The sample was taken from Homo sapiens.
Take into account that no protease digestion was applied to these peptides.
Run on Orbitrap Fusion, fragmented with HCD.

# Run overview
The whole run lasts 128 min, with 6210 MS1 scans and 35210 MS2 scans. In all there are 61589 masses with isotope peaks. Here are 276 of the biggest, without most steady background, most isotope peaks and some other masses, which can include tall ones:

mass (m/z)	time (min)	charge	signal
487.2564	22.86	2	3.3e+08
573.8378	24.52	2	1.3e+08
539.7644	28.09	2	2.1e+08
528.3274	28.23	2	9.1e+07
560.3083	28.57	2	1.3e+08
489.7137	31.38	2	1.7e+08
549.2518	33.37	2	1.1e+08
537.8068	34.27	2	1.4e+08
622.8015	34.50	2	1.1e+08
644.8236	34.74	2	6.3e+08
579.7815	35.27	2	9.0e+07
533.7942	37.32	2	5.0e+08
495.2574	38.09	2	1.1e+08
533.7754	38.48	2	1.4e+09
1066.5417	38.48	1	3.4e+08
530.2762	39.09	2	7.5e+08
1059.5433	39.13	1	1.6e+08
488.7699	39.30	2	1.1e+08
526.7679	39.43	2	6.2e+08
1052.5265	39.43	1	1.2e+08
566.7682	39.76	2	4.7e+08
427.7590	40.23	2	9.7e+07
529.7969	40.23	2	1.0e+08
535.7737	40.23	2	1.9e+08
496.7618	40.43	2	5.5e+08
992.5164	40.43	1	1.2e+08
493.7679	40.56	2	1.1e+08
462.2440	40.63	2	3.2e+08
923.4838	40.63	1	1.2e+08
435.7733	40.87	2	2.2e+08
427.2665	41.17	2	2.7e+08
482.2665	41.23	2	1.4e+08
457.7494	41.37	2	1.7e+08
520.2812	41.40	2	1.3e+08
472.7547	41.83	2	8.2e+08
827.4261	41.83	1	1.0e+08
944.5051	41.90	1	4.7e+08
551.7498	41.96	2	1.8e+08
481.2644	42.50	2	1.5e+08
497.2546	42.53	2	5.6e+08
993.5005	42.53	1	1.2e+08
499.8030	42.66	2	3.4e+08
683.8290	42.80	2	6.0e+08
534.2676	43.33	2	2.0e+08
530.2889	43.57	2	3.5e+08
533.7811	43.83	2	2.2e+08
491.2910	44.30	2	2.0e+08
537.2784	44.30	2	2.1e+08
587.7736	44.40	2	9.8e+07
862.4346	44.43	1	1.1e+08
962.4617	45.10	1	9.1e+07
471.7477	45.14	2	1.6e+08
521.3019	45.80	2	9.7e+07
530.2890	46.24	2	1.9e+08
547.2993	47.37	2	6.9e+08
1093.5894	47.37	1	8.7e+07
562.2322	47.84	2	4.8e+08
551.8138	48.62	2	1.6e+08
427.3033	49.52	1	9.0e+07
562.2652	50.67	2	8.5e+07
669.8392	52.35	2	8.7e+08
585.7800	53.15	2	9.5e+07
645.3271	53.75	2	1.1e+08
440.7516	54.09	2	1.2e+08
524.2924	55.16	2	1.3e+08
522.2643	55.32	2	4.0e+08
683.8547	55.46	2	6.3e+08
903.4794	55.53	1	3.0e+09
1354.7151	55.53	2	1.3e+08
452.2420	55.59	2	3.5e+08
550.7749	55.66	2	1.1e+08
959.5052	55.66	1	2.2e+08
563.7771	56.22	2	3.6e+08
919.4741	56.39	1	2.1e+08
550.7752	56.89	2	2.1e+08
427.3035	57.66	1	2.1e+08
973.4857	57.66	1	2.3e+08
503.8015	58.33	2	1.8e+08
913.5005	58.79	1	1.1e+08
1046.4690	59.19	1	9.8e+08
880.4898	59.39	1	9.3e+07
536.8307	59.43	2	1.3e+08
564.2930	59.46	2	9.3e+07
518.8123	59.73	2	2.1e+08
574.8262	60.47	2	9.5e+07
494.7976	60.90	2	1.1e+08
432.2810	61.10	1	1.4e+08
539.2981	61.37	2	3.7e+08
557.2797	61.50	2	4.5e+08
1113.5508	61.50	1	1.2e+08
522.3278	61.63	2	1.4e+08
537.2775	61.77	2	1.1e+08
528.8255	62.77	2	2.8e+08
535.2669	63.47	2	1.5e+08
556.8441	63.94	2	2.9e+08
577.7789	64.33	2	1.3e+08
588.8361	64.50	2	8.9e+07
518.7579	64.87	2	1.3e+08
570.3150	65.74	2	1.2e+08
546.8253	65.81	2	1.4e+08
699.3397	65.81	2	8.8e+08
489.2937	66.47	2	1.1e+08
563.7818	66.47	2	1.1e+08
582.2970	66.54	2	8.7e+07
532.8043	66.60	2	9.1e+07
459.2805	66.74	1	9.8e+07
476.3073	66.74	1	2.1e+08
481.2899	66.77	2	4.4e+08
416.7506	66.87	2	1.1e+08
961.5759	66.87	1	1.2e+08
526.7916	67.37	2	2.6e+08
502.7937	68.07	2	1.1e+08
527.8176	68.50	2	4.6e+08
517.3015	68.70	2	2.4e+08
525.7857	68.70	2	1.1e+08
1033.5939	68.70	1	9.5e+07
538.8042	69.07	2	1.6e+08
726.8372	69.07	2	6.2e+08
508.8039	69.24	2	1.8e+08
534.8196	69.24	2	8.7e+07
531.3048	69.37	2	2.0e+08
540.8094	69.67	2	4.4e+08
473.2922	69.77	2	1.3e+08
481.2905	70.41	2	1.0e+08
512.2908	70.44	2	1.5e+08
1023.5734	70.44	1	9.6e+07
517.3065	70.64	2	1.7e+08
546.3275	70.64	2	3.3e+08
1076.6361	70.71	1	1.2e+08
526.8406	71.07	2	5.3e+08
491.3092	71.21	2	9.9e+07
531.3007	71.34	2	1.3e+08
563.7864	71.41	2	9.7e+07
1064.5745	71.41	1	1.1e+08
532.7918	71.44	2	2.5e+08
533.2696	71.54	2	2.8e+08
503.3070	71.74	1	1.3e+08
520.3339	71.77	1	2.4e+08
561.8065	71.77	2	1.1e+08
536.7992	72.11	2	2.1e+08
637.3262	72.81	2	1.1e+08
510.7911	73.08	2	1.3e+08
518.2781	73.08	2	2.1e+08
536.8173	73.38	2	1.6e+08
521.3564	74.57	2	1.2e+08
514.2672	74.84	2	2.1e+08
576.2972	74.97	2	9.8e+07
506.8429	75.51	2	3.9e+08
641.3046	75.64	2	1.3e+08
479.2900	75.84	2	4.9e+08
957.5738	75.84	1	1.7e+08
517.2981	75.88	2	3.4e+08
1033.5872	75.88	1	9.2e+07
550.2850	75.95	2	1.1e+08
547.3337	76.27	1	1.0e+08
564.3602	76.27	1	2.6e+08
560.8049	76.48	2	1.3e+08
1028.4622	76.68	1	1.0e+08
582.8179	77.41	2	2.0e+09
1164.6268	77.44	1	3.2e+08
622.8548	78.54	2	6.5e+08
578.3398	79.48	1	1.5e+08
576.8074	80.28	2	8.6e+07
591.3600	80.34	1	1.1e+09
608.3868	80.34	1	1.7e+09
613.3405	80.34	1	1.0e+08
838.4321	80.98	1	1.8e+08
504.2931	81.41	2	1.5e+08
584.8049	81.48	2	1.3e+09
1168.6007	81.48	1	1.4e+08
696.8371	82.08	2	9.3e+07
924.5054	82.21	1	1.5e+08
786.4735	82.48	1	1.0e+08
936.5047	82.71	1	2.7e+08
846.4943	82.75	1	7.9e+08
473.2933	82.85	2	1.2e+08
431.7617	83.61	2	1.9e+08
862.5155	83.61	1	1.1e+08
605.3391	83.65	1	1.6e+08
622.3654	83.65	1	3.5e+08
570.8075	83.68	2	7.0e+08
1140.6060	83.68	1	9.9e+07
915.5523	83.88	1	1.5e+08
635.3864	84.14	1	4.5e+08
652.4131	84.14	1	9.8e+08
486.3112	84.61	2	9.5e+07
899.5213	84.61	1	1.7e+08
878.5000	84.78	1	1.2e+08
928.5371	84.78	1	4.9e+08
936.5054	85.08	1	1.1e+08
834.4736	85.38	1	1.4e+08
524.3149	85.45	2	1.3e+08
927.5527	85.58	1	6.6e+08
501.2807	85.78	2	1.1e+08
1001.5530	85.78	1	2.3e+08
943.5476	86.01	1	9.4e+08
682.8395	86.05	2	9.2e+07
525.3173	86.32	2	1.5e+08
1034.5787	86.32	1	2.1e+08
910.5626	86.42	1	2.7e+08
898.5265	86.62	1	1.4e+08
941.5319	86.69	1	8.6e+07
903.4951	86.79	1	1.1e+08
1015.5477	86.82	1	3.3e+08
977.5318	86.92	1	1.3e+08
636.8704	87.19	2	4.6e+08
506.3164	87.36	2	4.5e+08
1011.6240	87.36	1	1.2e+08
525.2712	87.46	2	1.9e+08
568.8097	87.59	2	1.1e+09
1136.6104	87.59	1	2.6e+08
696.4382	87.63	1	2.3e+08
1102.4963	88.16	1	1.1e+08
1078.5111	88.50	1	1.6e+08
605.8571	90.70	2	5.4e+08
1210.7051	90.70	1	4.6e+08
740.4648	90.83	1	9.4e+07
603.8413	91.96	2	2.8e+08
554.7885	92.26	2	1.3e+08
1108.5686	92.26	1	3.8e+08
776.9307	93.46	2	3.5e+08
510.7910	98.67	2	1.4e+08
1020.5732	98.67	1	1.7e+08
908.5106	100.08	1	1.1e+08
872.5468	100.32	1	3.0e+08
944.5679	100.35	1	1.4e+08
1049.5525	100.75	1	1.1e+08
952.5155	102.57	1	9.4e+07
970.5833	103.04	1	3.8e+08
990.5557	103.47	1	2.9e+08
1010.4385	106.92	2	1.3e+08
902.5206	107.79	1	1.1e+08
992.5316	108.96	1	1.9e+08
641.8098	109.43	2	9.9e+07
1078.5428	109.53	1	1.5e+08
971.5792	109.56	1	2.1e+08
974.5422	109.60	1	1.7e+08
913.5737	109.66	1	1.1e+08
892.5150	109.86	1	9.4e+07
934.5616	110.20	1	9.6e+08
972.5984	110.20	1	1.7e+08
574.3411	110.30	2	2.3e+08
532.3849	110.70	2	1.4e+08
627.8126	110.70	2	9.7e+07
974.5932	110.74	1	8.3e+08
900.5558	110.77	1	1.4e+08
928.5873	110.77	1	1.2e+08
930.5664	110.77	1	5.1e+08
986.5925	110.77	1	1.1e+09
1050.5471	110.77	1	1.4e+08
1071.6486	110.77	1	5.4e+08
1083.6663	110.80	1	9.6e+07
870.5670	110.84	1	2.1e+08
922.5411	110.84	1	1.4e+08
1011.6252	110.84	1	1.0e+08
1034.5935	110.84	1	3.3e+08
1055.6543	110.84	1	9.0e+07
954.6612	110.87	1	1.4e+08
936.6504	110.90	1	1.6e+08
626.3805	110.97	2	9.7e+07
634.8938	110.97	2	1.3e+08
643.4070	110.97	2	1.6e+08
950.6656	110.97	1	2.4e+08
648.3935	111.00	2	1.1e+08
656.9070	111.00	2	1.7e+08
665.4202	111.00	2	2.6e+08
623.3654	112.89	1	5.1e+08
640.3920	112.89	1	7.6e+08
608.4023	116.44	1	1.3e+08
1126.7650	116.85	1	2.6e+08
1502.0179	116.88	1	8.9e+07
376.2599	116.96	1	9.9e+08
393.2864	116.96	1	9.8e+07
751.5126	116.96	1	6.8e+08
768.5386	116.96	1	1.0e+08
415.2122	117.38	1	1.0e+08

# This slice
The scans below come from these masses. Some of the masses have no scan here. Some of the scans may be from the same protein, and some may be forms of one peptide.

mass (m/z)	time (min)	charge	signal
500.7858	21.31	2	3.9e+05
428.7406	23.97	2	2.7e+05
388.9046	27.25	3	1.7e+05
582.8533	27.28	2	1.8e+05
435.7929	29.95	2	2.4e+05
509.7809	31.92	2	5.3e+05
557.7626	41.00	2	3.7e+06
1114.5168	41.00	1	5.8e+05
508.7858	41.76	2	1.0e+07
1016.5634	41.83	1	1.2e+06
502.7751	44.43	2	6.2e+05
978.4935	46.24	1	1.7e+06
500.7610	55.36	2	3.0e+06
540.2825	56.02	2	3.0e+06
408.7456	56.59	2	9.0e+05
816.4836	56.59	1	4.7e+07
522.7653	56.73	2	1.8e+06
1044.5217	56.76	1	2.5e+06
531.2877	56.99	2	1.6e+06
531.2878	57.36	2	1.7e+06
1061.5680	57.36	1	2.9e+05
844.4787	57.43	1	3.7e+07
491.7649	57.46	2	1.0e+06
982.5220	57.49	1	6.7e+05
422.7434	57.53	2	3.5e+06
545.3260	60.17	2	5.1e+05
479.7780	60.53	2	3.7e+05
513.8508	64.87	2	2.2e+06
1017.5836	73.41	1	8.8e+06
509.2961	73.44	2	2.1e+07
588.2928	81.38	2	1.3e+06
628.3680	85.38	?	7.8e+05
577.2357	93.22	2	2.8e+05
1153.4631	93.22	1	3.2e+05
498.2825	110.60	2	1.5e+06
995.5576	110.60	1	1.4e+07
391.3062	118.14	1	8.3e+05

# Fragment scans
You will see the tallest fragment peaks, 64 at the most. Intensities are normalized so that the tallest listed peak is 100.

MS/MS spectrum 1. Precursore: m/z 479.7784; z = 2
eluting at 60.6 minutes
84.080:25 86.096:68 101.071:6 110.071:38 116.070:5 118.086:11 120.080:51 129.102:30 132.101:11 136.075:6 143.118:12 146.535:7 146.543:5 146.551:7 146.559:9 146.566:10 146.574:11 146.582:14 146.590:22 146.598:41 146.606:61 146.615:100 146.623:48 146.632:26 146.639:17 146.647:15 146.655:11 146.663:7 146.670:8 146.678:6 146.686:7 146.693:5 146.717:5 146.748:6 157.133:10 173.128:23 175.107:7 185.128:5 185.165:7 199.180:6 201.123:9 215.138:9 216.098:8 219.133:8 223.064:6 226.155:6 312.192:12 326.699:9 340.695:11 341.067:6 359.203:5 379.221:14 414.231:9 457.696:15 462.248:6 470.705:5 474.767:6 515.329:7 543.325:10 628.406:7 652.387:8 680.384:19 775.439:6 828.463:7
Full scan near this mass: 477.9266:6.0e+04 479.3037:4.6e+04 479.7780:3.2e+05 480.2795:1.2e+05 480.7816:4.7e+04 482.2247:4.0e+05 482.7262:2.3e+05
Leading candidate: TTRIAHFL 0.30
Source protein: Eukaryotic translation initiation factor 3 subunit E (EIF3E, P60228), if the peptide is right
Peaks accounted for: 86.096 = imm(L/I); 110.071 = imm(H); 120.080 = imm(F); 132.101 = y1; 175.107 = a2; 340.695 = b6²⁺; 359.203 = b3; 414.231 = b7²⁺; 515.329 = a5; 543.325 = b5; 652.387 = a6; 680.384 = b6

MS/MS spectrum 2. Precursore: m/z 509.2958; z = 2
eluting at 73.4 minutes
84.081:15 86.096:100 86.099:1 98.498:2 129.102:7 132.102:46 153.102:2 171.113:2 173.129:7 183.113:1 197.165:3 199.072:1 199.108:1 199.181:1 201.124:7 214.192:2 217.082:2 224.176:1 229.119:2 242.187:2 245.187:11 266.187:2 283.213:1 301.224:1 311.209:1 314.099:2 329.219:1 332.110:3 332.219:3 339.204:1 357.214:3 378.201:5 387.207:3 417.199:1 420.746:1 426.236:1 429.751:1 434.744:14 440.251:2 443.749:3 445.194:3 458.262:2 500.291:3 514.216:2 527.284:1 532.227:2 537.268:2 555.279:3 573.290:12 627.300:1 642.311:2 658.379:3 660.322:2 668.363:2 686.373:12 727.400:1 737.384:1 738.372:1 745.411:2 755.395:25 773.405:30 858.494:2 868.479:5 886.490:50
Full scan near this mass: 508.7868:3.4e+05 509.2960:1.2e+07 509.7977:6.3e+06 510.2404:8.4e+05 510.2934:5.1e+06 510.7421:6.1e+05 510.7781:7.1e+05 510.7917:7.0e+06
Leading candidate: KLDTDISLI 0.99
Source protein: Negative elongation factor C/D (NELFCD, Q8IXH7)
Peaks accounted for: 84.081 = imm(K-NH3); 86.096 = imm(L/I); 132.102 = y1; 173.129 = int IS-CO; 183.113 = int IS-H2O; 199.072 = int DT-H2O; 201.124 = int IS; 214.192 = a2; 217.082 = int DT; 224.176 = b2-H2O; 229.119 = int LD; 242.187 = b2; 245.187 = y2; 314.099 = int DTD-H2O; 329.219 = a3; 332.110 = int DTD; 332.219 = y3; 339.204 = b3-H2O; 357.214 = b3; 378.201 = b7-H2O²⁺; 387.207 = b7²⁺; 417.199 = int TDIS; 434.744 = b8-H2O²⁺; 440.251 = b4-H2O; 443.749 = b8²⁺; 445.194 = int LDTD; 458.262 = b4; 500.291 = parent-H2O²⁺; 555.279 = b5-H2O; 573.290 = b5; 658.379 = a6; 668.363 = b6-H2O; 686.373 = b6; 745.411 = a7; 755.395 = b7-H2O; 773.405 = b7; 858.494 = a8; 868.479 = b8-H2O; 886.490 = b8

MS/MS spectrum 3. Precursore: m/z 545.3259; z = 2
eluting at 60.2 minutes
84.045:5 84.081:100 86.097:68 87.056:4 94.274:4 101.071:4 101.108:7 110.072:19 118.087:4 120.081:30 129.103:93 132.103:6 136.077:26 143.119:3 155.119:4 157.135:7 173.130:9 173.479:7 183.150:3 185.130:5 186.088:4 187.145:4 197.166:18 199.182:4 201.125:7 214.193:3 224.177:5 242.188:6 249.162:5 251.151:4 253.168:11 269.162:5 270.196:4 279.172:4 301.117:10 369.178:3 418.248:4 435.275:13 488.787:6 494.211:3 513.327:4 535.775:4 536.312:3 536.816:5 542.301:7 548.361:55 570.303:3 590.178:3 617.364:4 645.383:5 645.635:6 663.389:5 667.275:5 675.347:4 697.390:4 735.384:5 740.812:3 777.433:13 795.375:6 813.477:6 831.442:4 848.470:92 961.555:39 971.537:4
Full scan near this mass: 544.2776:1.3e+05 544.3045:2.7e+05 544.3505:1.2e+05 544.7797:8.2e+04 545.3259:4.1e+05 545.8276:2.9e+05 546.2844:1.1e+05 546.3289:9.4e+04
Leading candidate: KIANDIRFL 0.99
Source protein: Fumarate hydratase, mitochondrial (FH, P07954)
Peaks accounted for: 84.081 = imm(K-NH3); 86.097 = imm(L/I); 87.056 = imm(N); 101.108 = a1; 120.081 = imm(F); 132.103 = y1; 157.135 = int IA-CO; 185.130 = int IA; 186.088 = int AN; 214.193 = a2; 224.177 = b2-H2O; 242.188 = b2; 270.196 = int IR; 279.172 = y2; 301.117 = int AND; 418.248 = y3-NH3; 435.275 = y3; 536.816 = parent-NH3²⁺; 542.301 = b5; 548.361 = y4; 645.383 = y5-H2O; 663.389 = y5; 777.433 = y6; 831.442 = y7-NH3; 848.470 = y7; 961.555 = y8

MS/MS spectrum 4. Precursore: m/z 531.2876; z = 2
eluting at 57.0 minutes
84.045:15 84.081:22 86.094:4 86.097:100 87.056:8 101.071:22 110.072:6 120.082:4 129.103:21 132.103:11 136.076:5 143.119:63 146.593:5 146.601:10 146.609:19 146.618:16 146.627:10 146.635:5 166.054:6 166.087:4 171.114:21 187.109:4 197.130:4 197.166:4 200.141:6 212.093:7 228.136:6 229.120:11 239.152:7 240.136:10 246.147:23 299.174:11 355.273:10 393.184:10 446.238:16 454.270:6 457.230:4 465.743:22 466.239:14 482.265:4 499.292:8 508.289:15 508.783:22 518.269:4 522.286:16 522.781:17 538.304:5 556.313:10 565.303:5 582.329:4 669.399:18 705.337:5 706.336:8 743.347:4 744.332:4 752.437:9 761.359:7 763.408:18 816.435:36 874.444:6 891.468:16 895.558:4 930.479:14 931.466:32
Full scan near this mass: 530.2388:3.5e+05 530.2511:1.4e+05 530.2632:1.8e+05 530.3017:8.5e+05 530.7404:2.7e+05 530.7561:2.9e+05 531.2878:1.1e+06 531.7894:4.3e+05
Leading candidate: GLQKELM[Oxidation]NL 0.99
Source protein: Prolyl 3-hydroxylase OGFOD1 (OGFOD1, Q8N543)
Peaks accounted for: 84.045 = imm(E-H2O); 84.081 = imm(K-NH3); 86.097 = imm(L/I); 87.056 = imm(N); 101.071 = imm(Q); 132.103 = y1; 143.119 = a2; 171.114 = b2; 228.136 = y2-H2O; 229.120 = y2-NH3; 246.147 = y2; 299.174 = b3; 393.184 = y3; 446.238 = y7²⁺; 457.230 = b8-NH3²⁺; 465.743 = b8²⁺; 499.292 = parent-CH4SO²⁺; 518.269 = int KELM[Oxidation]; 522.286 = parent-H2O²⁺; 522.781 = parent-NH3²⁺; 538.304 = b5-H2O; 556.313 = b5; 669.399 = b6; 752.437 = b7-CH4SO; 763.408 = y6; 816.435 = b7; 874.444 = y7-NH3; 891.468 = y7; 930.479 = b8

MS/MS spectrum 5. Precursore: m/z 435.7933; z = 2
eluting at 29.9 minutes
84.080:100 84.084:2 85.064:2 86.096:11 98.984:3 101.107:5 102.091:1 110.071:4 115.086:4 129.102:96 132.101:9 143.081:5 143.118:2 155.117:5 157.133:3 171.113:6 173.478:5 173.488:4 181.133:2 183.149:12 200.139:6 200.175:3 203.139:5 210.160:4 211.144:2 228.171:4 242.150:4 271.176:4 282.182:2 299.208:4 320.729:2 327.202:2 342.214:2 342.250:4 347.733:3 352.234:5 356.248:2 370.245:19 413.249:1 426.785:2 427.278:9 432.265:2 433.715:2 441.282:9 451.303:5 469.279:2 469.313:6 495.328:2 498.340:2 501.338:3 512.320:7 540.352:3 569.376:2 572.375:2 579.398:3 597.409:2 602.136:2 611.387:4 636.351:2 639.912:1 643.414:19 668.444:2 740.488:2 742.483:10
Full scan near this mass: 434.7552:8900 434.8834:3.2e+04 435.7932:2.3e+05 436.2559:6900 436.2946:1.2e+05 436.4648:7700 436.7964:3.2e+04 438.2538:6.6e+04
Leading candidate: KVAAKVAAL 0.99
Source protein: Fumarate hydratase, mitochondrial (FH, P07954)
Peaks accounted for: 84.080 = imm(K-NH3); 86.096 = imm(L/I); 101.107 = a1; 132.101 = y1; 200.175 = a2; 203.139 = y2; 210.160 = b2-H2O; 211.144 = b2-NH3; 228.171 = b2; 242.150 = int VAA; 271.176 = int AAK; 282.182 = b3-NH3; 299.208 = b3; 342.250 = a4; 352.234 = b4-H2O; 370.245 = b4; 426.785 = parent-H2O²⁺; 427.278 = parent-NH3²⁺; 498.340 = b5; 501.338 = y5; 572.375 = y6; 579.398 = b6-H2O; 597.409 = b6; 643.414 = y7; 668.444 = b7; 742.483 = y8

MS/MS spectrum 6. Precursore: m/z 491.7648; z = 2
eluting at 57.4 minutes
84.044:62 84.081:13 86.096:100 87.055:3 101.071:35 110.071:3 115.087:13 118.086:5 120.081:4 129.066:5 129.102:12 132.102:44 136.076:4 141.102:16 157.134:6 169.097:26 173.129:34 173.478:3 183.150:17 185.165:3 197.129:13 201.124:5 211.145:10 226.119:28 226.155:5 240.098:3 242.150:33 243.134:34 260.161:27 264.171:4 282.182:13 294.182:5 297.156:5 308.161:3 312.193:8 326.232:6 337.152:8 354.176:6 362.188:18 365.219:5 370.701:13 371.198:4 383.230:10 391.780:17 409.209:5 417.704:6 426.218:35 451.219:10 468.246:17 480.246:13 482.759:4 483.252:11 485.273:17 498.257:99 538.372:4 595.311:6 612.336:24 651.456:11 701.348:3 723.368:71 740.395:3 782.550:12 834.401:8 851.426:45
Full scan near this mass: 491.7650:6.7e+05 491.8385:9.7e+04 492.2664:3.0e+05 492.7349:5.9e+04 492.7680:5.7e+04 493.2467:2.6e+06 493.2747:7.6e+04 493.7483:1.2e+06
Leading candidate: APITDPQQL 0.98
Source protein: Ribonucleoside-diphosphate reductase subunit M2 (RRM2, P31350)
Peaks accounted for: 84.044 = imm(Q-NH3); 86.096 = imm(L/I); 101.071 = imm(Q); 132.102 = y1; 141.102 = a2; 169.097 = b2; 183.150 = int PI-CO; 211.145 = int PI; 226.119 = int PQ; 242.150 = y2-H2O; 243.134 = y2-NH3; 260.161 = y2; 264.171 = b3-H2O; 282.182 = b3; 294.182 = int PIT-H2O; 312.193 = int PIT; 354.176 = int PQQ; 365.219 = b4-H2O; 383.230 = b4; 468.246 = y4-NH3; 480.246 = b5-H2O; 482.759 = parent-H2O²⁺; 483.252 = parent-NH3²⁺; 485.273 = y4; 498.257 = b5; 595.311 = b6; 701.348 = y6; 723.368 = b7; 834.401 = b8-NH3; 851.426 = b8

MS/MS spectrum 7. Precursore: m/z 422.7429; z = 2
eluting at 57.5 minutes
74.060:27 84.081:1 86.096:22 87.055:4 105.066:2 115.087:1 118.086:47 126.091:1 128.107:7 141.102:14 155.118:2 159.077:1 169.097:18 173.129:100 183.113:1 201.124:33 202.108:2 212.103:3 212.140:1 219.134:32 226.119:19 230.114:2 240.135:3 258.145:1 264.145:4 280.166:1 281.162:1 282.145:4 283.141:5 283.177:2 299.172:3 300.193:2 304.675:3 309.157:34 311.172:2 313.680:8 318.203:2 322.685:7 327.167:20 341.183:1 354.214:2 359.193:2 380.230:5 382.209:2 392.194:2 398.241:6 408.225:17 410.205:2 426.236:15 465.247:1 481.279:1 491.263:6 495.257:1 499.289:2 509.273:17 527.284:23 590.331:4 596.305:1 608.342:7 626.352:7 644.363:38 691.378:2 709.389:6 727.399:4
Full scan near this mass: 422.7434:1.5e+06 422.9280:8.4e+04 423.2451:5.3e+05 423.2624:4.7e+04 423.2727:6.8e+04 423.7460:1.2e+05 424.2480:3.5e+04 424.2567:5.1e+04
Leading candidate: SIPAGTVTV 0.99
Source protein: Transcription factor Sp1 (SP1, P08047)
Peaks accounted for: 74.060 = imm(T); 86.096 = imm(L/I); 118.086 = y1; 141.102 = int PA-CO; 159.077 = int GT; 169.097 = int PA; 173.129 = a2; 183.113 = b2-H2O; 201.124 = b2; 212.103 = int AGT-H2O; 219.134 = y2; 226.119 = int PAG; 230.114 = int AGT; 240.135 = int GTV-H2O; 258.145 = int GTV; 280.166 = b3-H2O; 300.193 = y3-H2O; 318.203 = y3; 327.167 = int PAGT; 359.193 = int GTVT; 398.241 = a5; 408.225 = b5-H2O; 426.236 = b5; 499.289 = a6; 509.273 = b6-H2O; 527.284 = b6; 608.342 = b7-H2O; 626.352 = b7; 644.363 = y7; 709.389 = b8-H2O; 727.399 = b8

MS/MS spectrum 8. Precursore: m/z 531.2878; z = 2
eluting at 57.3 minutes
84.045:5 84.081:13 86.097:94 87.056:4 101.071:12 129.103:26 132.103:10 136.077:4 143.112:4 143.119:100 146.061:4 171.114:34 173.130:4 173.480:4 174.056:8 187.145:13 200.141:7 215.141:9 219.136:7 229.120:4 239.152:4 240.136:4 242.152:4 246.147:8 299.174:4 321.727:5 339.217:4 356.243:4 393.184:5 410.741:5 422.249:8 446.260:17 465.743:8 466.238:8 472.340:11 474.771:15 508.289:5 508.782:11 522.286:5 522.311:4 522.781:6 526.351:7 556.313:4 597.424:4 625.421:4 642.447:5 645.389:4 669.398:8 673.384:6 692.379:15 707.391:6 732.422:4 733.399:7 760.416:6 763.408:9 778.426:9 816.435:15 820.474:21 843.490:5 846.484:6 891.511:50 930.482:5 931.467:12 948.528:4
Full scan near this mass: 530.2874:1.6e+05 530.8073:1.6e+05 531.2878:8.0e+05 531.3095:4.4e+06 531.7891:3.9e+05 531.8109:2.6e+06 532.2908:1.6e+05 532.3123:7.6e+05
The same precursor as scan 4 and at about the same time. The peaks in common include that scan's b6, b7, b8, b8²⁺, y1, y2, y3 and y6.
Leading candidate: GLQKELM[Oxidation]NL 0.99
Source protein: Prolyl 3-hydroxylase OGFOD1 (OGFOD1, Q8N543)
Peaks accounted for: 84.045 = imm(E-H2O); 84.081 = imm(K-NH3); 86.097 = imm(L/I); 87.056 = imm(N); 101.071 = imm(Q); 132.103 = y1; 143.119 = a2; 171.114 = b2; 229.120 = y2-NH3; 242.152 = int LQ; 246.147 = y2; 299.174 = b3; 393.184 = y3; 465.743 = b8²⁺; 522.286 = parent-H2O²⁺; 522.781 = parent-NH3²⁺; 556.313 = b5; 669.398 = b6; 763.408 = y6; 816.435 = b7; 930.482 = b8

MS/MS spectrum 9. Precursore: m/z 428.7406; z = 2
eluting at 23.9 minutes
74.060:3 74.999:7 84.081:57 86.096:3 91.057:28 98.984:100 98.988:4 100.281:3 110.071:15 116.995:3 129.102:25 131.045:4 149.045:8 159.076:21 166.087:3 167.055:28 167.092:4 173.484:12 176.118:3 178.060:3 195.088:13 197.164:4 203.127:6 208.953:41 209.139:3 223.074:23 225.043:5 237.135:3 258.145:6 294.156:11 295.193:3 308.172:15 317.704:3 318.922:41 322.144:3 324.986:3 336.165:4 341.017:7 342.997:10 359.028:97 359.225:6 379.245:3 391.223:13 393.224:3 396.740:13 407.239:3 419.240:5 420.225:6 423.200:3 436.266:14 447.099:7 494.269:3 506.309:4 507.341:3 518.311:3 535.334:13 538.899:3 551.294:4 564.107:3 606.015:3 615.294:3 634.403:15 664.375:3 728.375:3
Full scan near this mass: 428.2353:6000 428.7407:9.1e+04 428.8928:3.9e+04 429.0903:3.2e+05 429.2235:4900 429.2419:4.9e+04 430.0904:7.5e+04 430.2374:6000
Leading candidate: KLGHVVM[Oxidation]G 0.98
Source protein: Eukaryotic translation initiation factor 3 subunit E (EIF3E, P60228)
Peaks accounted for: 84.081 = imm(K-NH3); 86.096 = imm(L/I); 110.071 = imm(H); 159.076 = y2-CH4SO; 223.074 = y2; 258.145 = y3-CH4SO; 317.704 = b6²⁺; 322.144 = y3; 391.223 = b7²⁺; 396.740 = parent-CH4SO²⁺; 419.240 = b4-NH3; 420.225 = parent-NH3²⁺; 436.266 = b4; 494.269 = y5-CH4SO; 507.341 = a5; 518.311 = b5-NH3; 535.334 = b5; 551.294 = y6-CH4SO; 615.294 = y6; 634.403 = b6; 664.375 = y7-CH4SO; 728.375 = y7

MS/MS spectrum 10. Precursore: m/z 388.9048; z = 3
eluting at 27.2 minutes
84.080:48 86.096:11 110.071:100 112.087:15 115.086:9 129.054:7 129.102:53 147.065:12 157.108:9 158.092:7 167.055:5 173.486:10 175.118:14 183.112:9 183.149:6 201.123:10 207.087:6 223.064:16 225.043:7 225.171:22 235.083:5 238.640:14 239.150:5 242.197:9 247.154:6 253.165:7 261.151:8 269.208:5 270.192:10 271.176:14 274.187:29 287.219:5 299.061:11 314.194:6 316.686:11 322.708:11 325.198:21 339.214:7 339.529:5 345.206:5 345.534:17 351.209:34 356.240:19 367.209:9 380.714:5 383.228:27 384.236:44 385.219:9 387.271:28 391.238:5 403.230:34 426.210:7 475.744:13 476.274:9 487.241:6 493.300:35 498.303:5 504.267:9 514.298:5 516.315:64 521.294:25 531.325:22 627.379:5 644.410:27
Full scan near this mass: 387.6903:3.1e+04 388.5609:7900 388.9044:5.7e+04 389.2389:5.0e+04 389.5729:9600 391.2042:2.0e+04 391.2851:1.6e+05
Leading candidate: RLNHKEVRL 0.99
Source protein: Rho GTPase-activating protein 32 (ARHGAP32, A7KAX9)
Peaks accounted for: 84.080 = imm(K-NH3); 86.096 = imm(L/I); 110.071 = imm(H); 112.087 = imm(R-NH3); 242.197 = a2; 253.165 = b2-NH3; 261.151 = b4²⁺; 270.192 = b2; 271.176 = y2-NH3; 314.194 = y5-NH3²⁺; 316.686 = b5-NH3²⁺; 322.708 = y5²⁺; 325.198 = b5²⁺; 356.240 = a3; 367.209 = b3-NH3; 380.714 = b6-H2O²⁺; 383.228 = parent-NH3³⁺; 384.236 = b3; 385.219 = int EVR; 387.271 = y3; 391.238 = y6²⁺; 493.300 = a4; 498.303 = y4-H2O; 504.267 = b4-NH3; 516.315 = y4; 521.294 = b4; 627.379 = y5-NH3; 644.410 = y5

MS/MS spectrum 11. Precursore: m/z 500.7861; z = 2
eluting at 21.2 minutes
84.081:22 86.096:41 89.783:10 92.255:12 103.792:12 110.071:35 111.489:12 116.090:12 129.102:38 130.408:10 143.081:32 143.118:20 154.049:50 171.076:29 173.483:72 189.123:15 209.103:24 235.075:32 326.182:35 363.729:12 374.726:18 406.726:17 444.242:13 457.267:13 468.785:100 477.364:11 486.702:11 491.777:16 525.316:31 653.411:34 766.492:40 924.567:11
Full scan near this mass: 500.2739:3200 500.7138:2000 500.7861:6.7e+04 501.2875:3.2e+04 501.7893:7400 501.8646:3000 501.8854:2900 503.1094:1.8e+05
Leading candidate: SM[Oxidation]LKKAHGL 0.98
Source protein: Nuclear mitotic apparatus protein 1 (NUMA1, Q14980)
Peaks accounted for: 84.081 = imm(K-NH3); 86.096 = imm(L/I); 110.071 = imm(H); 171.076 = b2-CH4SO; 189.123 = y2; 235.075 = b2; 326.182 = y3; 406.726 = b7²⁺; 457.267 = y8²⁺; 468.785 = parent-CH4SO²⁺; 491.777 = parent-H2O²⁺; 525.316 = y5; 653.411 = y6; 766.492 = y7

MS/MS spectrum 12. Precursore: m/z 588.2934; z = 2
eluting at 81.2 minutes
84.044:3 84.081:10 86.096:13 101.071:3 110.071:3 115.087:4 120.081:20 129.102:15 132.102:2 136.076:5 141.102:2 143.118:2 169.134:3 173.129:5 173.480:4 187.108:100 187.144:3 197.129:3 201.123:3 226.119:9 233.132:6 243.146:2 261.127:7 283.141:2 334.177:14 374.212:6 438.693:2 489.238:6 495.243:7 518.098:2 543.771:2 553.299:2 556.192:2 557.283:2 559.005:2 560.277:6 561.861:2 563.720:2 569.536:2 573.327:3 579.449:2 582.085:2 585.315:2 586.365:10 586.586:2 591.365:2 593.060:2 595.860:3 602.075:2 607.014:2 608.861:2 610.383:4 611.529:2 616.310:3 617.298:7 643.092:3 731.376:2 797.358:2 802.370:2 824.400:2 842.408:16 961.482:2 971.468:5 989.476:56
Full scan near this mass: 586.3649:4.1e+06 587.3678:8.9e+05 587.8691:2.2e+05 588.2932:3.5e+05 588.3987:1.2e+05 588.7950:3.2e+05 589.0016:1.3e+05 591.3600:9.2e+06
Leading candidate: M[Oxidation]LLDAGPQFPA 0.99
Source protein: Zinc finger protein ZIC 2 (ZIC2, O95409)
Peaks accounted for: 84.044 = imm(Q-NH3); 86.096 = imm(L/I); 101.071 = imm(Q); 120.081 = imm(F); 187.108 = y2; 197.129 = b2-CH4SO; 226.119 = int PQ; 233.132 = a2; 261.127 = b2; 283.141 = int GPQ; 334.177 = y3; 374.212 = b3; 489.238 = b4; 553.299 = b6-CH4SO; 560.277 = b5; 616.310 = y6; 617.298 = b6; 802.370 = y8; 824.400 = b8-H2O; 842.408 = b8; 961.482 = a9; 971.468 = b9-H2O; 989.476 = b9

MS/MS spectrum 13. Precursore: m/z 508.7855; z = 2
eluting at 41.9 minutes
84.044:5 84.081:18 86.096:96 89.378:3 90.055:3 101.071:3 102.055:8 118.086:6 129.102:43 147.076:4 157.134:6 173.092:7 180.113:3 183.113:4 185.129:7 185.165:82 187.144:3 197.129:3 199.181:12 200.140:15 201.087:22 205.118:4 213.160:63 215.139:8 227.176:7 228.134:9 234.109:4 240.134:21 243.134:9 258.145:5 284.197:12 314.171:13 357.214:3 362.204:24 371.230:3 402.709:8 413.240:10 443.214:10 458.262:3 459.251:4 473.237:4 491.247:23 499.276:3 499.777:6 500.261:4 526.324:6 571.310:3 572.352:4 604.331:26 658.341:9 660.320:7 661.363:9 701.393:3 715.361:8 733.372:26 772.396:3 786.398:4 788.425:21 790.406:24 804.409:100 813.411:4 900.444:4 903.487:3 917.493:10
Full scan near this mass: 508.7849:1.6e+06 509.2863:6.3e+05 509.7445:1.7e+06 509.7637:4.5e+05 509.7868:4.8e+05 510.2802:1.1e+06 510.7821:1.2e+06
Leading candidate: VLAELEKSGA 0.99
Source protein: Ras-related protein Rab-34 (RAB34, Q9BZG1)
Peaks accounted for: 84.044 = imm(E-H2O); 84.081 = imm(K-NH3); 86.096 = imm(L/I); 90.055 = y1; 102.055 = imm(E); 147.076 = y2; 157.134 = int LA-CO; 173.092 = int AE-CO; 185.129 = int LA; 185.165 = a2; 201.087 = int AE; 213.160 = b2; 215.139 = int EL-CO; 234.109 = y3; 240.134 = int EK-H2O; 243.134 = int EL; 258.145 = int EK; 284.197 = b3; 314.171 = int LAE; 362.204 = y4; 371.230 = int LEK; 402.709 = y8²⁺; 413.240 = b4; 443.214 = int AELE; 458.262 = int LEKS; 459.251 = y9²⁺; 473.237 = y5-H2O; 491.247 = y5; 499.777 = parent-H2O²⁺; 526.324 = b5; 604.331 = y6; 715.361 = y7-H2O; 733.372 = y7; 786.398 = y8-H2O; 804.409 = y8; 917.493 = y9

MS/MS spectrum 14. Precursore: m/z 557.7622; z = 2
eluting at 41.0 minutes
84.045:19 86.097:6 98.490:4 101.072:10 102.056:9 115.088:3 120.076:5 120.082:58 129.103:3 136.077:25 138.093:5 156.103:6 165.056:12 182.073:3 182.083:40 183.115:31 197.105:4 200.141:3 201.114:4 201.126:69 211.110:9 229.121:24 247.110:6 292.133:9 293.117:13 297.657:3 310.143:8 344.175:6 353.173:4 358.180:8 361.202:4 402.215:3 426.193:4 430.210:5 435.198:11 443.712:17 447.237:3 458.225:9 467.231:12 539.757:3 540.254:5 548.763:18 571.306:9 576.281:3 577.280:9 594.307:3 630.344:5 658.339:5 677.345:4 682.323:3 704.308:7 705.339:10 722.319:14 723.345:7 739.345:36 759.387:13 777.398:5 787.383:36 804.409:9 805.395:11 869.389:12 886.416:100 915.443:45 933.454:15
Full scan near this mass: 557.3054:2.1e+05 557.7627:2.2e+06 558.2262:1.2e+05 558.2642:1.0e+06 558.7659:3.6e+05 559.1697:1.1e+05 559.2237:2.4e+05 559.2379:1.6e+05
Leading candidate: EVFGRSEQY 0.99
Source protein: Zinc finger protein ZIC 2 (ZIC2, O95409)
Peaks accounted for: 84.045 = imm(E-H2O); 101.072 = imm(Q); 102.056 = a1; 120.082 = imm(F); 136.077 = imm(Y); 182.083 = y1; 201.126 = a2; 211.110 = b2-H2O; 229.121 = b2; 292.133 = y2-H2O; 293.117 = y2-NH3; 310.143 = y2; 358.180 = b3-H2O; 361.202 = int FGR; 430.210 = int GRSE; 435.198 = y7-NH3²⁺; 443.712 = y7²⁺; 458.225 = b8-H2O²⁺; 467.231 = b8²⁺; 548.763 = parent-H2O²⁺; 571.306 = b5-H2O; 658.339 = b6-H2O; 682.323 = y5; 722.319 = y6-NH3; 739.345 = y6; 777.398 = a7; 787.383 = b7-H2O; 805.395 = b7; 869.389 = y7-NH3; 886.416 = y7; 915.443 = b8-H2O; 933.454 = b8

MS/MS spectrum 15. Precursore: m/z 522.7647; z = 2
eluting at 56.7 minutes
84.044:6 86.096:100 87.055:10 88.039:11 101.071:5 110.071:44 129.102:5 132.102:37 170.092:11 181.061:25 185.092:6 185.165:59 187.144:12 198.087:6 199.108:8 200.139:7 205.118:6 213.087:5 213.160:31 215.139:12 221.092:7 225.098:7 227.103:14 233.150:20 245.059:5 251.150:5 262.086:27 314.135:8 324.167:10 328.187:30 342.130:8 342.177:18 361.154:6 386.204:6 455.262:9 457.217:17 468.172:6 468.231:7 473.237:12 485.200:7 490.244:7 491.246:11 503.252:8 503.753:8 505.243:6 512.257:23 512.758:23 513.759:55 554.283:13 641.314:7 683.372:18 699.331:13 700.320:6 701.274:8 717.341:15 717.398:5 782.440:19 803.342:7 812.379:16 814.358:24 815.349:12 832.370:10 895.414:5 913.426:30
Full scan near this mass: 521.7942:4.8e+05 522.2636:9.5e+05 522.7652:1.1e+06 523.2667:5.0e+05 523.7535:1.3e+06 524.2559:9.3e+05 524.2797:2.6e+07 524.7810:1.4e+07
Leading candidate: VIDPESGNTL 0.99
Source protein: 5'-AMP-activated protein kinase subunit gamma-1 (PRKAG1, P54619)
Peaks accounted for: 84.044 = imm(E-H2O); 86.096 = imm(L/I); 87.055 = imm(N); 88.039 = imm(D); 132.102 = y1; 185.092 = int DP-CO; 185.165 = a2; 199.108 = int PE-CO; 213.087 = int DP; 213.160 = b2; 215.139 = y2-H2O; 227.103 = int PE; 233.150 = y2; 314.135 = int PES; 328.187 = b3; 342.130 = int DPE; 386.204 = y4-H2O; 473.237 = y5-H2O; 485.200 = int PESGN; 491.246 = y5; 513.759 = parent-H2O²⁺; 554.283 = b5; 641.314 = b6; 699.331 = y7-H2O; 700.320 = y7-NH3; 717.341 = y7; 812.379 = b8; 814.358 = y8-H2O; 815.349 = y8-NH3; 832.370 = y8; 895.414 = b9-H2O; 913.426 = b9
Probable co-eluting peptide: NM[Oxidation]VDIIHSV, 2+, precursor 522.26. Ions: 205.118 = y2; 262.086 = b2; 342.177 = y3; 361.154 = b3; 455.262 = y4; 683.372 = y6; 782.440 = y7

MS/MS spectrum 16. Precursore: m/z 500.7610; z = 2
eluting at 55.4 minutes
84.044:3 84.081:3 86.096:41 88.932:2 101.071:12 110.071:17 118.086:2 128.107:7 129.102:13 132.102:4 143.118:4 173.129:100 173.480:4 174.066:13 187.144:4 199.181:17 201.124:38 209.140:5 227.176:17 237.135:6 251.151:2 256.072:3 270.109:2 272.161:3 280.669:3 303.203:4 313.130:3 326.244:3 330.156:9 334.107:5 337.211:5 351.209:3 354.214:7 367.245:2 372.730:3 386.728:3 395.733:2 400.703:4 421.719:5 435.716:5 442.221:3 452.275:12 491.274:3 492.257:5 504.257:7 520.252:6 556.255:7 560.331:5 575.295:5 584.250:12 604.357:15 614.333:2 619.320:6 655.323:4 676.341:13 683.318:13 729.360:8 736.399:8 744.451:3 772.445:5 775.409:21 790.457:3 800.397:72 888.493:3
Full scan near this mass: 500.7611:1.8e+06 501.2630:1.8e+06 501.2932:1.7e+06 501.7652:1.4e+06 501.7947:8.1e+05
Leading candidate: TVADM[Oxidation]LHVV 0.99
Source protein: Mitochondrial-processing peptidase subunit beta (PMPCB, O75439)
Peaks accounted for: 86.096 = imm(L/I); 110.071 = imm(H); 118.086 = y1; 173.129 = a2; 201.124 = b2; 209.140 = int HV-CO; 237.135 = int HV; 251.151 = int LH; 272.161 = b3; 334.107 = int ADM[Oxidation]; 354.214 = y3; 400.703 = y7²⁺; 442.221 = b8²⁺; 614.333 = y5; 729.360 = y6; 736.399 = y7-CH4SO; 800.397 = y7

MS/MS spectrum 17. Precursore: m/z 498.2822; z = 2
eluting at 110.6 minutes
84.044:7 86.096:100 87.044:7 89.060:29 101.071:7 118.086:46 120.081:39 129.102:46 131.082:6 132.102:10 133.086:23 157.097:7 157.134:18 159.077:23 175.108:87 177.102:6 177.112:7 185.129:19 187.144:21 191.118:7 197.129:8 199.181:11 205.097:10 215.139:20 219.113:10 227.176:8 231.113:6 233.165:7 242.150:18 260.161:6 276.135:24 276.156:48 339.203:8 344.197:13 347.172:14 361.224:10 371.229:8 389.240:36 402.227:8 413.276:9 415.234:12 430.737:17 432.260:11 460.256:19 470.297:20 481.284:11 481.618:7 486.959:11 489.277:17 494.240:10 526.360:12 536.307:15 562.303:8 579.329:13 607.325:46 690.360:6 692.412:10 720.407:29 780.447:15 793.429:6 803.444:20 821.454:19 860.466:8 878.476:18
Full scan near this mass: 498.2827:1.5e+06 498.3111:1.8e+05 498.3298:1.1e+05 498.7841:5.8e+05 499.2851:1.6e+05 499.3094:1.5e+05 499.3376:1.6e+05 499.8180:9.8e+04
Leading candidate: LAGFAFLTGV 0.99
Source protein: Bax inhibitor 1 (TMBIM6, P55061)
Peaks accounted for: 86.096 = imm(L/I); 118.086 = y1; 120.081 = imm(F); 131.082 = int TG-CO; 157.097 = y2-H2O; 157.134 = a2; 159.077 = int TG; 175.108 = y2; 177.102 = int GF-CO; 185.129 = b2; 187.144 = int LT-CO; 191.118 = int FA-CO; 197.129 = int LT-H2O; 205.097 = int GF; 215.139 = int LT; 219.113 = int FA; 242.150 = b3; 276.135 = int AGF; 276.156 = y3; 347.172 = int AGFA; 371.229 = y4-H2O; 389.240 = y4; 432.260 = a5; 460.256 = b5; 489.277 = parent-H2O²⁺; 536.307 = y5; 579.329 = a6; 607.325 = b6; 692.412 = a7; 720.407 = b7; 793.429 = y8-H2O; 803.444 = b8-H2O; 821.454 = b8; 860.466 = b9-H2O; 878.476 = b9

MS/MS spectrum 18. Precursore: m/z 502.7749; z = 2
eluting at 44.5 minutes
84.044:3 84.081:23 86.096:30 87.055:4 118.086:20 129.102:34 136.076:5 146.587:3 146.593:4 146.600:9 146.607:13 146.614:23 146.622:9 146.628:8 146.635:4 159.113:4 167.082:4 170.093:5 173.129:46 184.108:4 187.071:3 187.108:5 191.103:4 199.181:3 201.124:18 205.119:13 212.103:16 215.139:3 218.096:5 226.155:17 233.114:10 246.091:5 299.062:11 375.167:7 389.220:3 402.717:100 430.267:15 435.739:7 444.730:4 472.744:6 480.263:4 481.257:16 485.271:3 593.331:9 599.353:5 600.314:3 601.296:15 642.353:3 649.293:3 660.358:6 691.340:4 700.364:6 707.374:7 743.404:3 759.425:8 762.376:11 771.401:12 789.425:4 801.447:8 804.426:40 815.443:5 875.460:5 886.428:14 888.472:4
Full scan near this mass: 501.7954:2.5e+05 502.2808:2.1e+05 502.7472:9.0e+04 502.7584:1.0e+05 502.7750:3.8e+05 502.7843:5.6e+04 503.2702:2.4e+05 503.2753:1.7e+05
Leading candidate: SLPNYPKSV 0.99
Source protein: tRNA (cytosine(34)-C(5))-methyltransferase, mitochondrial (NSUN3, Q9H649)
Peaks accounted for: 84.081 = imm(K-NH3); 86.096 = imm(L/I); 87.055 = imm(N); 118.086 = y1; 136.076 = imm(Y); 173.129 = a2; 184.108 = int PN-CO; 187.108 = y2-H2O; 201.124 = b2; 205.119 = y2; 212.103 = int PN; 226.155 = int PK; 375.167 = int PNY; 389.220 = int YPK; 402.717 = y7²⁺; 430.267 = y4; 593.331 = y5; 600.314 = int PNYPK; 707.374 = y6; 804.426 = y7

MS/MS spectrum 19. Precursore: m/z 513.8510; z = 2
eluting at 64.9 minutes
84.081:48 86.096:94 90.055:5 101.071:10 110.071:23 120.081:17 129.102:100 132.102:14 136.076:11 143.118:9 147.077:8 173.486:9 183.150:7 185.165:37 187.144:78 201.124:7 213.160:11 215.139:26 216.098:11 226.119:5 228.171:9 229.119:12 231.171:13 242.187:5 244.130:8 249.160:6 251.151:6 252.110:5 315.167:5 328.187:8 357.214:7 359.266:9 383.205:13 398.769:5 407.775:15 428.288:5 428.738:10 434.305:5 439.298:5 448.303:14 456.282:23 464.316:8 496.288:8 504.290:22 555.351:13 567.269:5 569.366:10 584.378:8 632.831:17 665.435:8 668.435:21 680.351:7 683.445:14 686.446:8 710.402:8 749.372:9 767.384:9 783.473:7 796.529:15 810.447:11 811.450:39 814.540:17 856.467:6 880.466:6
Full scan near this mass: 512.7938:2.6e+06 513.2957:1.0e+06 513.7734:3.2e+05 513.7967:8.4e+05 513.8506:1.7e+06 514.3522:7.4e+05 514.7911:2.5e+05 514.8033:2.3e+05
Leading candidate: VLKDLVKVI 0.99
Source protein: Eukaryotic translation initiation factor 3 subunit E (EIF3E, P60228)
Peaks accounted for: 84.081 = imm(K-NH3); 86.096 = imm(L/I); 132.102 = y1; 185.165 = a2; 213.160 = b2; 231.171 = y2; 328.187 = int DLV; 357.214 = int LKD; 359.266 = y3; 398.769 = b7²⁺; 407.775 = y7²⁺; 428.288 = a4; 439.298 = b8-H2O²⁺; 448.303 = b8²⁺; 456.282 = b4; 464.316 = y8²⁺; 569.366 = b5; 668.435 = b6; 686.446 = y6; 796.529 = b7; 814.540 = y7

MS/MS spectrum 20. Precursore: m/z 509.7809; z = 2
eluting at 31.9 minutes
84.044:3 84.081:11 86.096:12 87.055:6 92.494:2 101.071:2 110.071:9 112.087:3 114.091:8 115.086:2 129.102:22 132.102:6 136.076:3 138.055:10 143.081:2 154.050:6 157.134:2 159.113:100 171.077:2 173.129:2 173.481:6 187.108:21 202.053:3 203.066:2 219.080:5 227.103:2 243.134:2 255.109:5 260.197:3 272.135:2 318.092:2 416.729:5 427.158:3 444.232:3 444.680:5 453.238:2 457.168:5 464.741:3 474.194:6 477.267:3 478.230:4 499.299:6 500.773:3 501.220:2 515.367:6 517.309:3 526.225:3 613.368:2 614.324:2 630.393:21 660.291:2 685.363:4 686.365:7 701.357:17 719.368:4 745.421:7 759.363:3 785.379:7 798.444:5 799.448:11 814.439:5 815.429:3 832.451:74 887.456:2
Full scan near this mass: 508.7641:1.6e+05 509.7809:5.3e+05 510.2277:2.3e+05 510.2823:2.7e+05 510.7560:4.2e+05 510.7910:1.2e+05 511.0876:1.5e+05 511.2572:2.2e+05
Leading candidate: SVSDDRVKL 0.99
Source protein: Sentrin-specific protease 5 (SENP5, Q96HI0)
Peaks accounted for: 84.081 = imm(K-NH3); 86.096 = imm(L/I); 112.087 = imm(R-NH3); 114.091 = y1-H2O; 132.102 = y1; 159.113 = a2; 187.108 = b2; 203.066 = int SD; 260.197 = y2; 272.135 = int DR; 318.092 = int SDD; 416.729 = y7²⁺; 444.232 = b8²⁺; 474.194 = int SDDR; 499.299 = int DRVK; 500.773 = parent-H2O²⁺; 515.367 = y4; 613.368 = y5-NH3; 630.393 = y5; 660.291 = b6; 745.421 = y6; 759.363 = b7; 814.439 = y7-H2O; 815.429 = y7-NH3; 832.451 = y7; 887.456 = b8

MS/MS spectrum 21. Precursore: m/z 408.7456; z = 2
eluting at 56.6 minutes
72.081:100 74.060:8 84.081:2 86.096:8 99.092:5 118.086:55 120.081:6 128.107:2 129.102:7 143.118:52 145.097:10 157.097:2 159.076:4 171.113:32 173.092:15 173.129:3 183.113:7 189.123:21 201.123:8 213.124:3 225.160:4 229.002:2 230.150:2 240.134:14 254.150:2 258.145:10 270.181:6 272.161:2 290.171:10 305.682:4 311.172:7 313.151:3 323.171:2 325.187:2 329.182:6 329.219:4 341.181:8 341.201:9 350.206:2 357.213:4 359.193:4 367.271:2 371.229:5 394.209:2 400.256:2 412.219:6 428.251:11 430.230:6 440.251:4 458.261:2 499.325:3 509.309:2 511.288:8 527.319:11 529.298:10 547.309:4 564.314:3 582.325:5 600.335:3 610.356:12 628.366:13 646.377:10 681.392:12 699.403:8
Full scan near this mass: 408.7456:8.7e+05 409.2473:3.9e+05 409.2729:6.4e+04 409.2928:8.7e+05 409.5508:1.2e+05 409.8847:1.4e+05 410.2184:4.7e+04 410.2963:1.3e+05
Leading candidate: AVVTGVTAV 0.99
Source protein: Alpha-synuclein (SNCA, P37840)
Peaks accounted for: 72.081 = imm(V); 74.060 = imm(T); 118.086 = y1; 129.102 = int GV-CO; 143.118 = a2; 145.097 = int TA-CO; 157.097 = int GV; 159.076 = int TG; 171.113 = b2; 173.092 = int TA; 173.129 = int VT-CO; 183.113 = int VT-H2O; 189.123 = y2; 201.123 = int VT; 240.134 = int VTG-H2O; 258.145 = int VTG; 270.181 = b3; 272.161 = y3-H2O; 290.171 = y3; 329.182 = int GVTA; 357.213 = int VVTG; 359.193 = int TGVT; 371.229 = b4; 400.256 = a5; 428.251 = b5; 499.325 = a6; 509.309 = b6-H2O; 527.319 = b6; 529.298 = y6-H2O; 547.309 = y6; 610.356 = b7-H2O; 628.366 = b7; 646.377 = y7; 681.392 = b8-H2O; 699.403 = b8

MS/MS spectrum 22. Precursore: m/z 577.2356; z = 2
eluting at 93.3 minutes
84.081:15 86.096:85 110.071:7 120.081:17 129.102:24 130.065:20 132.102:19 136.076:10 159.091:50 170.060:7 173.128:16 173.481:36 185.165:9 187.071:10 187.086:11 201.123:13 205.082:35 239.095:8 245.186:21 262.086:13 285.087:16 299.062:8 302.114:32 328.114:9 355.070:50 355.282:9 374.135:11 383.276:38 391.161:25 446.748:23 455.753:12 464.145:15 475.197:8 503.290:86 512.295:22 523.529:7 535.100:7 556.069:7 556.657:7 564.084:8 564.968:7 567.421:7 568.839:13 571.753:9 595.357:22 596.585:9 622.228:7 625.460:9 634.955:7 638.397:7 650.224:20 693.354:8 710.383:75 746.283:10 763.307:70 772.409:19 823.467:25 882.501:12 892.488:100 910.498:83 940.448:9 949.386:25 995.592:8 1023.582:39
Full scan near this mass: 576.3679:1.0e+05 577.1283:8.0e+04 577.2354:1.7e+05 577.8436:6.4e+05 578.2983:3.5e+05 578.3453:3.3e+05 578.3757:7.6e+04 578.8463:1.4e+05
Leading candidate: NM[Oxidation]SDWIWDA 0.99
Source protein: tRNA (34-2'-O)-methyltransferase regulator WDR6 (WDR6, Q9NNW5)
Peaks accounted for: 86.096 = imm(L/I); 159.091 = imm(W); 187.071 = y2-H2O; 205.082 = y2; 262.086 = b2; 391.161 = y3; 464.145 = b4; 622.228 = a5; 650.224 = b5; 746.283 = b6-NH3; 763.307 = b6; 949.386 = b7
Probable co-eluting peptide: RLIPDDLSLL, 2+, precursor 577.84. Ions: 132.102 = y1; 245.186 = y2; 383.276 = b3; 595.357 = b5; 710.383 = b6; 772.409 = y7; 823.467 = b7; 910.498 = b8; 1023.582 = b9

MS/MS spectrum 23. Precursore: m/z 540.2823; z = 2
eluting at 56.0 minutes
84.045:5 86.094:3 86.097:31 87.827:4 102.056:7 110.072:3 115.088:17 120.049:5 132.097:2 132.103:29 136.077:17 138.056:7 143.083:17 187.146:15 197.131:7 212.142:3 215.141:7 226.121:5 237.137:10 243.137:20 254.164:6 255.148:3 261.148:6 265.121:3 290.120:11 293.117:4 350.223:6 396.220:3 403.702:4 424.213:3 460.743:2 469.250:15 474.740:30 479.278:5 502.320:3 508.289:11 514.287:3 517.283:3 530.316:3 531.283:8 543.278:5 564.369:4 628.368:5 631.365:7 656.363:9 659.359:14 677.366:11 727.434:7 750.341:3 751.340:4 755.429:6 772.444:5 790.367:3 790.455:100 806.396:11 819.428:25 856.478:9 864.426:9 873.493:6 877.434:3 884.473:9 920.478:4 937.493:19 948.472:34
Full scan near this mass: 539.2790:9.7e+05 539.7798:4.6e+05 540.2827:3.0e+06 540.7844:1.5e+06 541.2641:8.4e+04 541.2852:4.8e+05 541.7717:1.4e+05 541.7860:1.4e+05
Leading candidate: AAM[Oxidation]PRIYEL 0.99
Source protein: Fumarate hydratase, mitochondrial (FH, P07954)
Peaks accounted for: 84.045 = imm(E-H2O); 86.097 = imm(L/I); 102.056 = imm(E); 115.088 = a2; 132.103 = y1; 136.077 = imm(Y); 143.083 = b2; 226.121 = b3-CH4SO; 243.137 = y2-H2O; 254.164 = int PR; 261.148 = y2; 265.121 = int YE-CO; 290.120 = b3; 293.117 = int YE; 424.213 = y3; 469.250 = y7²⁺; 474.740 = b8²⁺; 479.278 = b5-CH4SO; 508.289 = parent-CH4SO²⁺; 514.287 = int M[Oxidation]PRI; 530.316 = int PRIY; 531.283 = parent-H2O²⁺; 543.278 = b5; 628.368 = a6; 656.363 = b6; 659.359 = int PRIYE; 755.429 = b7-CH4SO; 772.444 = y6-H2O; 790.455 = y6; 819.428 = b7; 873.493 = y7-CH4SO; 884.473 = b8-CH4SO; 920.478 = a8; 937.493 = y7; 948.472 = b8

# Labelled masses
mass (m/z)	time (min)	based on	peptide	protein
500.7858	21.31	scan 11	SM[Oxidation]LKKAHGL	NUMA1
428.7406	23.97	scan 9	KLGHVVM[Oxidation]G	EIF3E
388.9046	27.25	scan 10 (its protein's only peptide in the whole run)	RLNHKEVRL	ARHGAP32 (rests on one peptide)
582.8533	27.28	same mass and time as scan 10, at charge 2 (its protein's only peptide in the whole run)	RLNHKEVRL	ARHGAP32 (rests on one peptide)
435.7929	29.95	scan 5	KVAAKVAAL	FH
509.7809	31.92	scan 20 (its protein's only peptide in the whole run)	SVSDDRVKL	SENP5 (rests on one peptide)
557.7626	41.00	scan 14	EVFGRSEQY	ZIC2
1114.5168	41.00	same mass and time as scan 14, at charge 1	EVFGRSEQY	ZIC2
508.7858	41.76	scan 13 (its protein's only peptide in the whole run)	VLAELEKSGA	RAB34 (rests on one peptide)
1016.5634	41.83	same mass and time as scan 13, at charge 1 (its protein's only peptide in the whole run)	VLAELEKSGA	RAB34 (rests on one peptide)
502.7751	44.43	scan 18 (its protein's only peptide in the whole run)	SLPNYPKSV	NSUN3 (rests on one peptide)
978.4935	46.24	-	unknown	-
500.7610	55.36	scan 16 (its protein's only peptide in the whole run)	TVADM[Oxidation]LHVV	PMPCB (rests on one peptide)
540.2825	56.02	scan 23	AAM[Oxidation]PRIYEL	FH
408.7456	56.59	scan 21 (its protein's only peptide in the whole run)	AVVTGVTAV	SNCA (rests on one peptide)
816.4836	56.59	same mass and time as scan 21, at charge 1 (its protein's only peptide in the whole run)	AVVTGVTAV	SNCA (rests on one peptide)
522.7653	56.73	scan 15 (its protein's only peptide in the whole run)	VIDPESGNTL	PRKAG1 (rests on one peptide)
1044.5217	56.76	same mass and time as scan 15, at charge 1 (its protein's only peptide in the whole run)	VIDPESGNTL	PRKAG1 (rests on one peptide)
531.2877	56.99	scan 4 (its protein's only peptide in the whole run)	GLQKELM[Oxidation]NL	OGFOD1 (rests on one peptide)
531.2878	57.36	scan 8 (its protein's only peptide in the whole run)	GLQKELM[Oxidation]NL	OGFOD1 (rests on one peptide)
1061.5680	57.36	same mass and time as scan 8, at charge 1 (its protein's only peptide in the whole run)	GLQKELM[Oxidation]NL	OGFOD1 (rests on one peptide)
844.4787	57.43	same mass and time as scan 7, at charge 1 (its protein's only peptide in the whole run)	SIPAGTVTV	SP1 (rests on one peptide)
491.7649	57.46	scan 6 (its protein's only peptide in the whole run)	APITDPQQL	RRM2 (rests on one peptide)
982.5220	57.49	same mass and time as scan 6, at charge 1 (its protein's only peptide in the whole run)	APITDPQQL	RRM2 (rests on one peptide)
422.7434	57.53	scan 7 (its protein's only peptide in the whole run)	SIPAGTVTV	SP1 (rests on one peptide)
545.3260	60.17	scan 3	KIANDIRFL	FH
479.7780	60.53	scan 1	TTRIAHFL (only a guess)	EIF3E, if the peptide is right
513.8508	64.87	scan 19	VLKDLVKVI	EIF3E
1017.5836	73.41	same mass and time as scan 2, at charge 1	KLDTDISLI	NELFCD
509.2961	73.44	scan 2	KLDTDISLI	NELFCD
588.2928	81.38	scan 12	M[Oxidation]LLDAGPQFPA	ZIC2
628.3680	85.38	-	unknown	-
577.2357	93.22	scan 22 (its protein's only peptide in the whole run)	NM[Oxidation]SDWIWDA	WDR6 (rests on one peptide)
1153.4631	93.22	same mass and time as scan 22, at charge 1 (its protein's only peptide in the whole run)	NM[Oxidation]SDWIWDA	WDR6 (rests on one peptide)
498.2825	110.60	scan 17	LAGFAFLTGV	TMBIM6
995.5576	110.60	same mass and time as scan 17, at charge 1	LAGFAFLTGV	TMBIM6
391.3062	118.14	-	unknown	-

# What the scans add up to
- Scans 3, 5 and 23: 3 peptides of Fumarate hydratase, mitochondrial (FH, P07954). These scans cover residues 264-272, 292-300 and 337-345 of its 510 residues.
- Scans 9 and 19: 2 peptides of Eukaryotic translation initiation factor 3 subunit E (EIF3E, P60228). These scans cover residues 273-281 and 387-394 of its 445 residues. Scan 1 may belong here too.
- Scans 12 and 14: 2 peptides of Zinc finger protein ZIC 2 (ZIC2, O95409). These scans cover residues 1-11 and 186-194 of its 532 residues.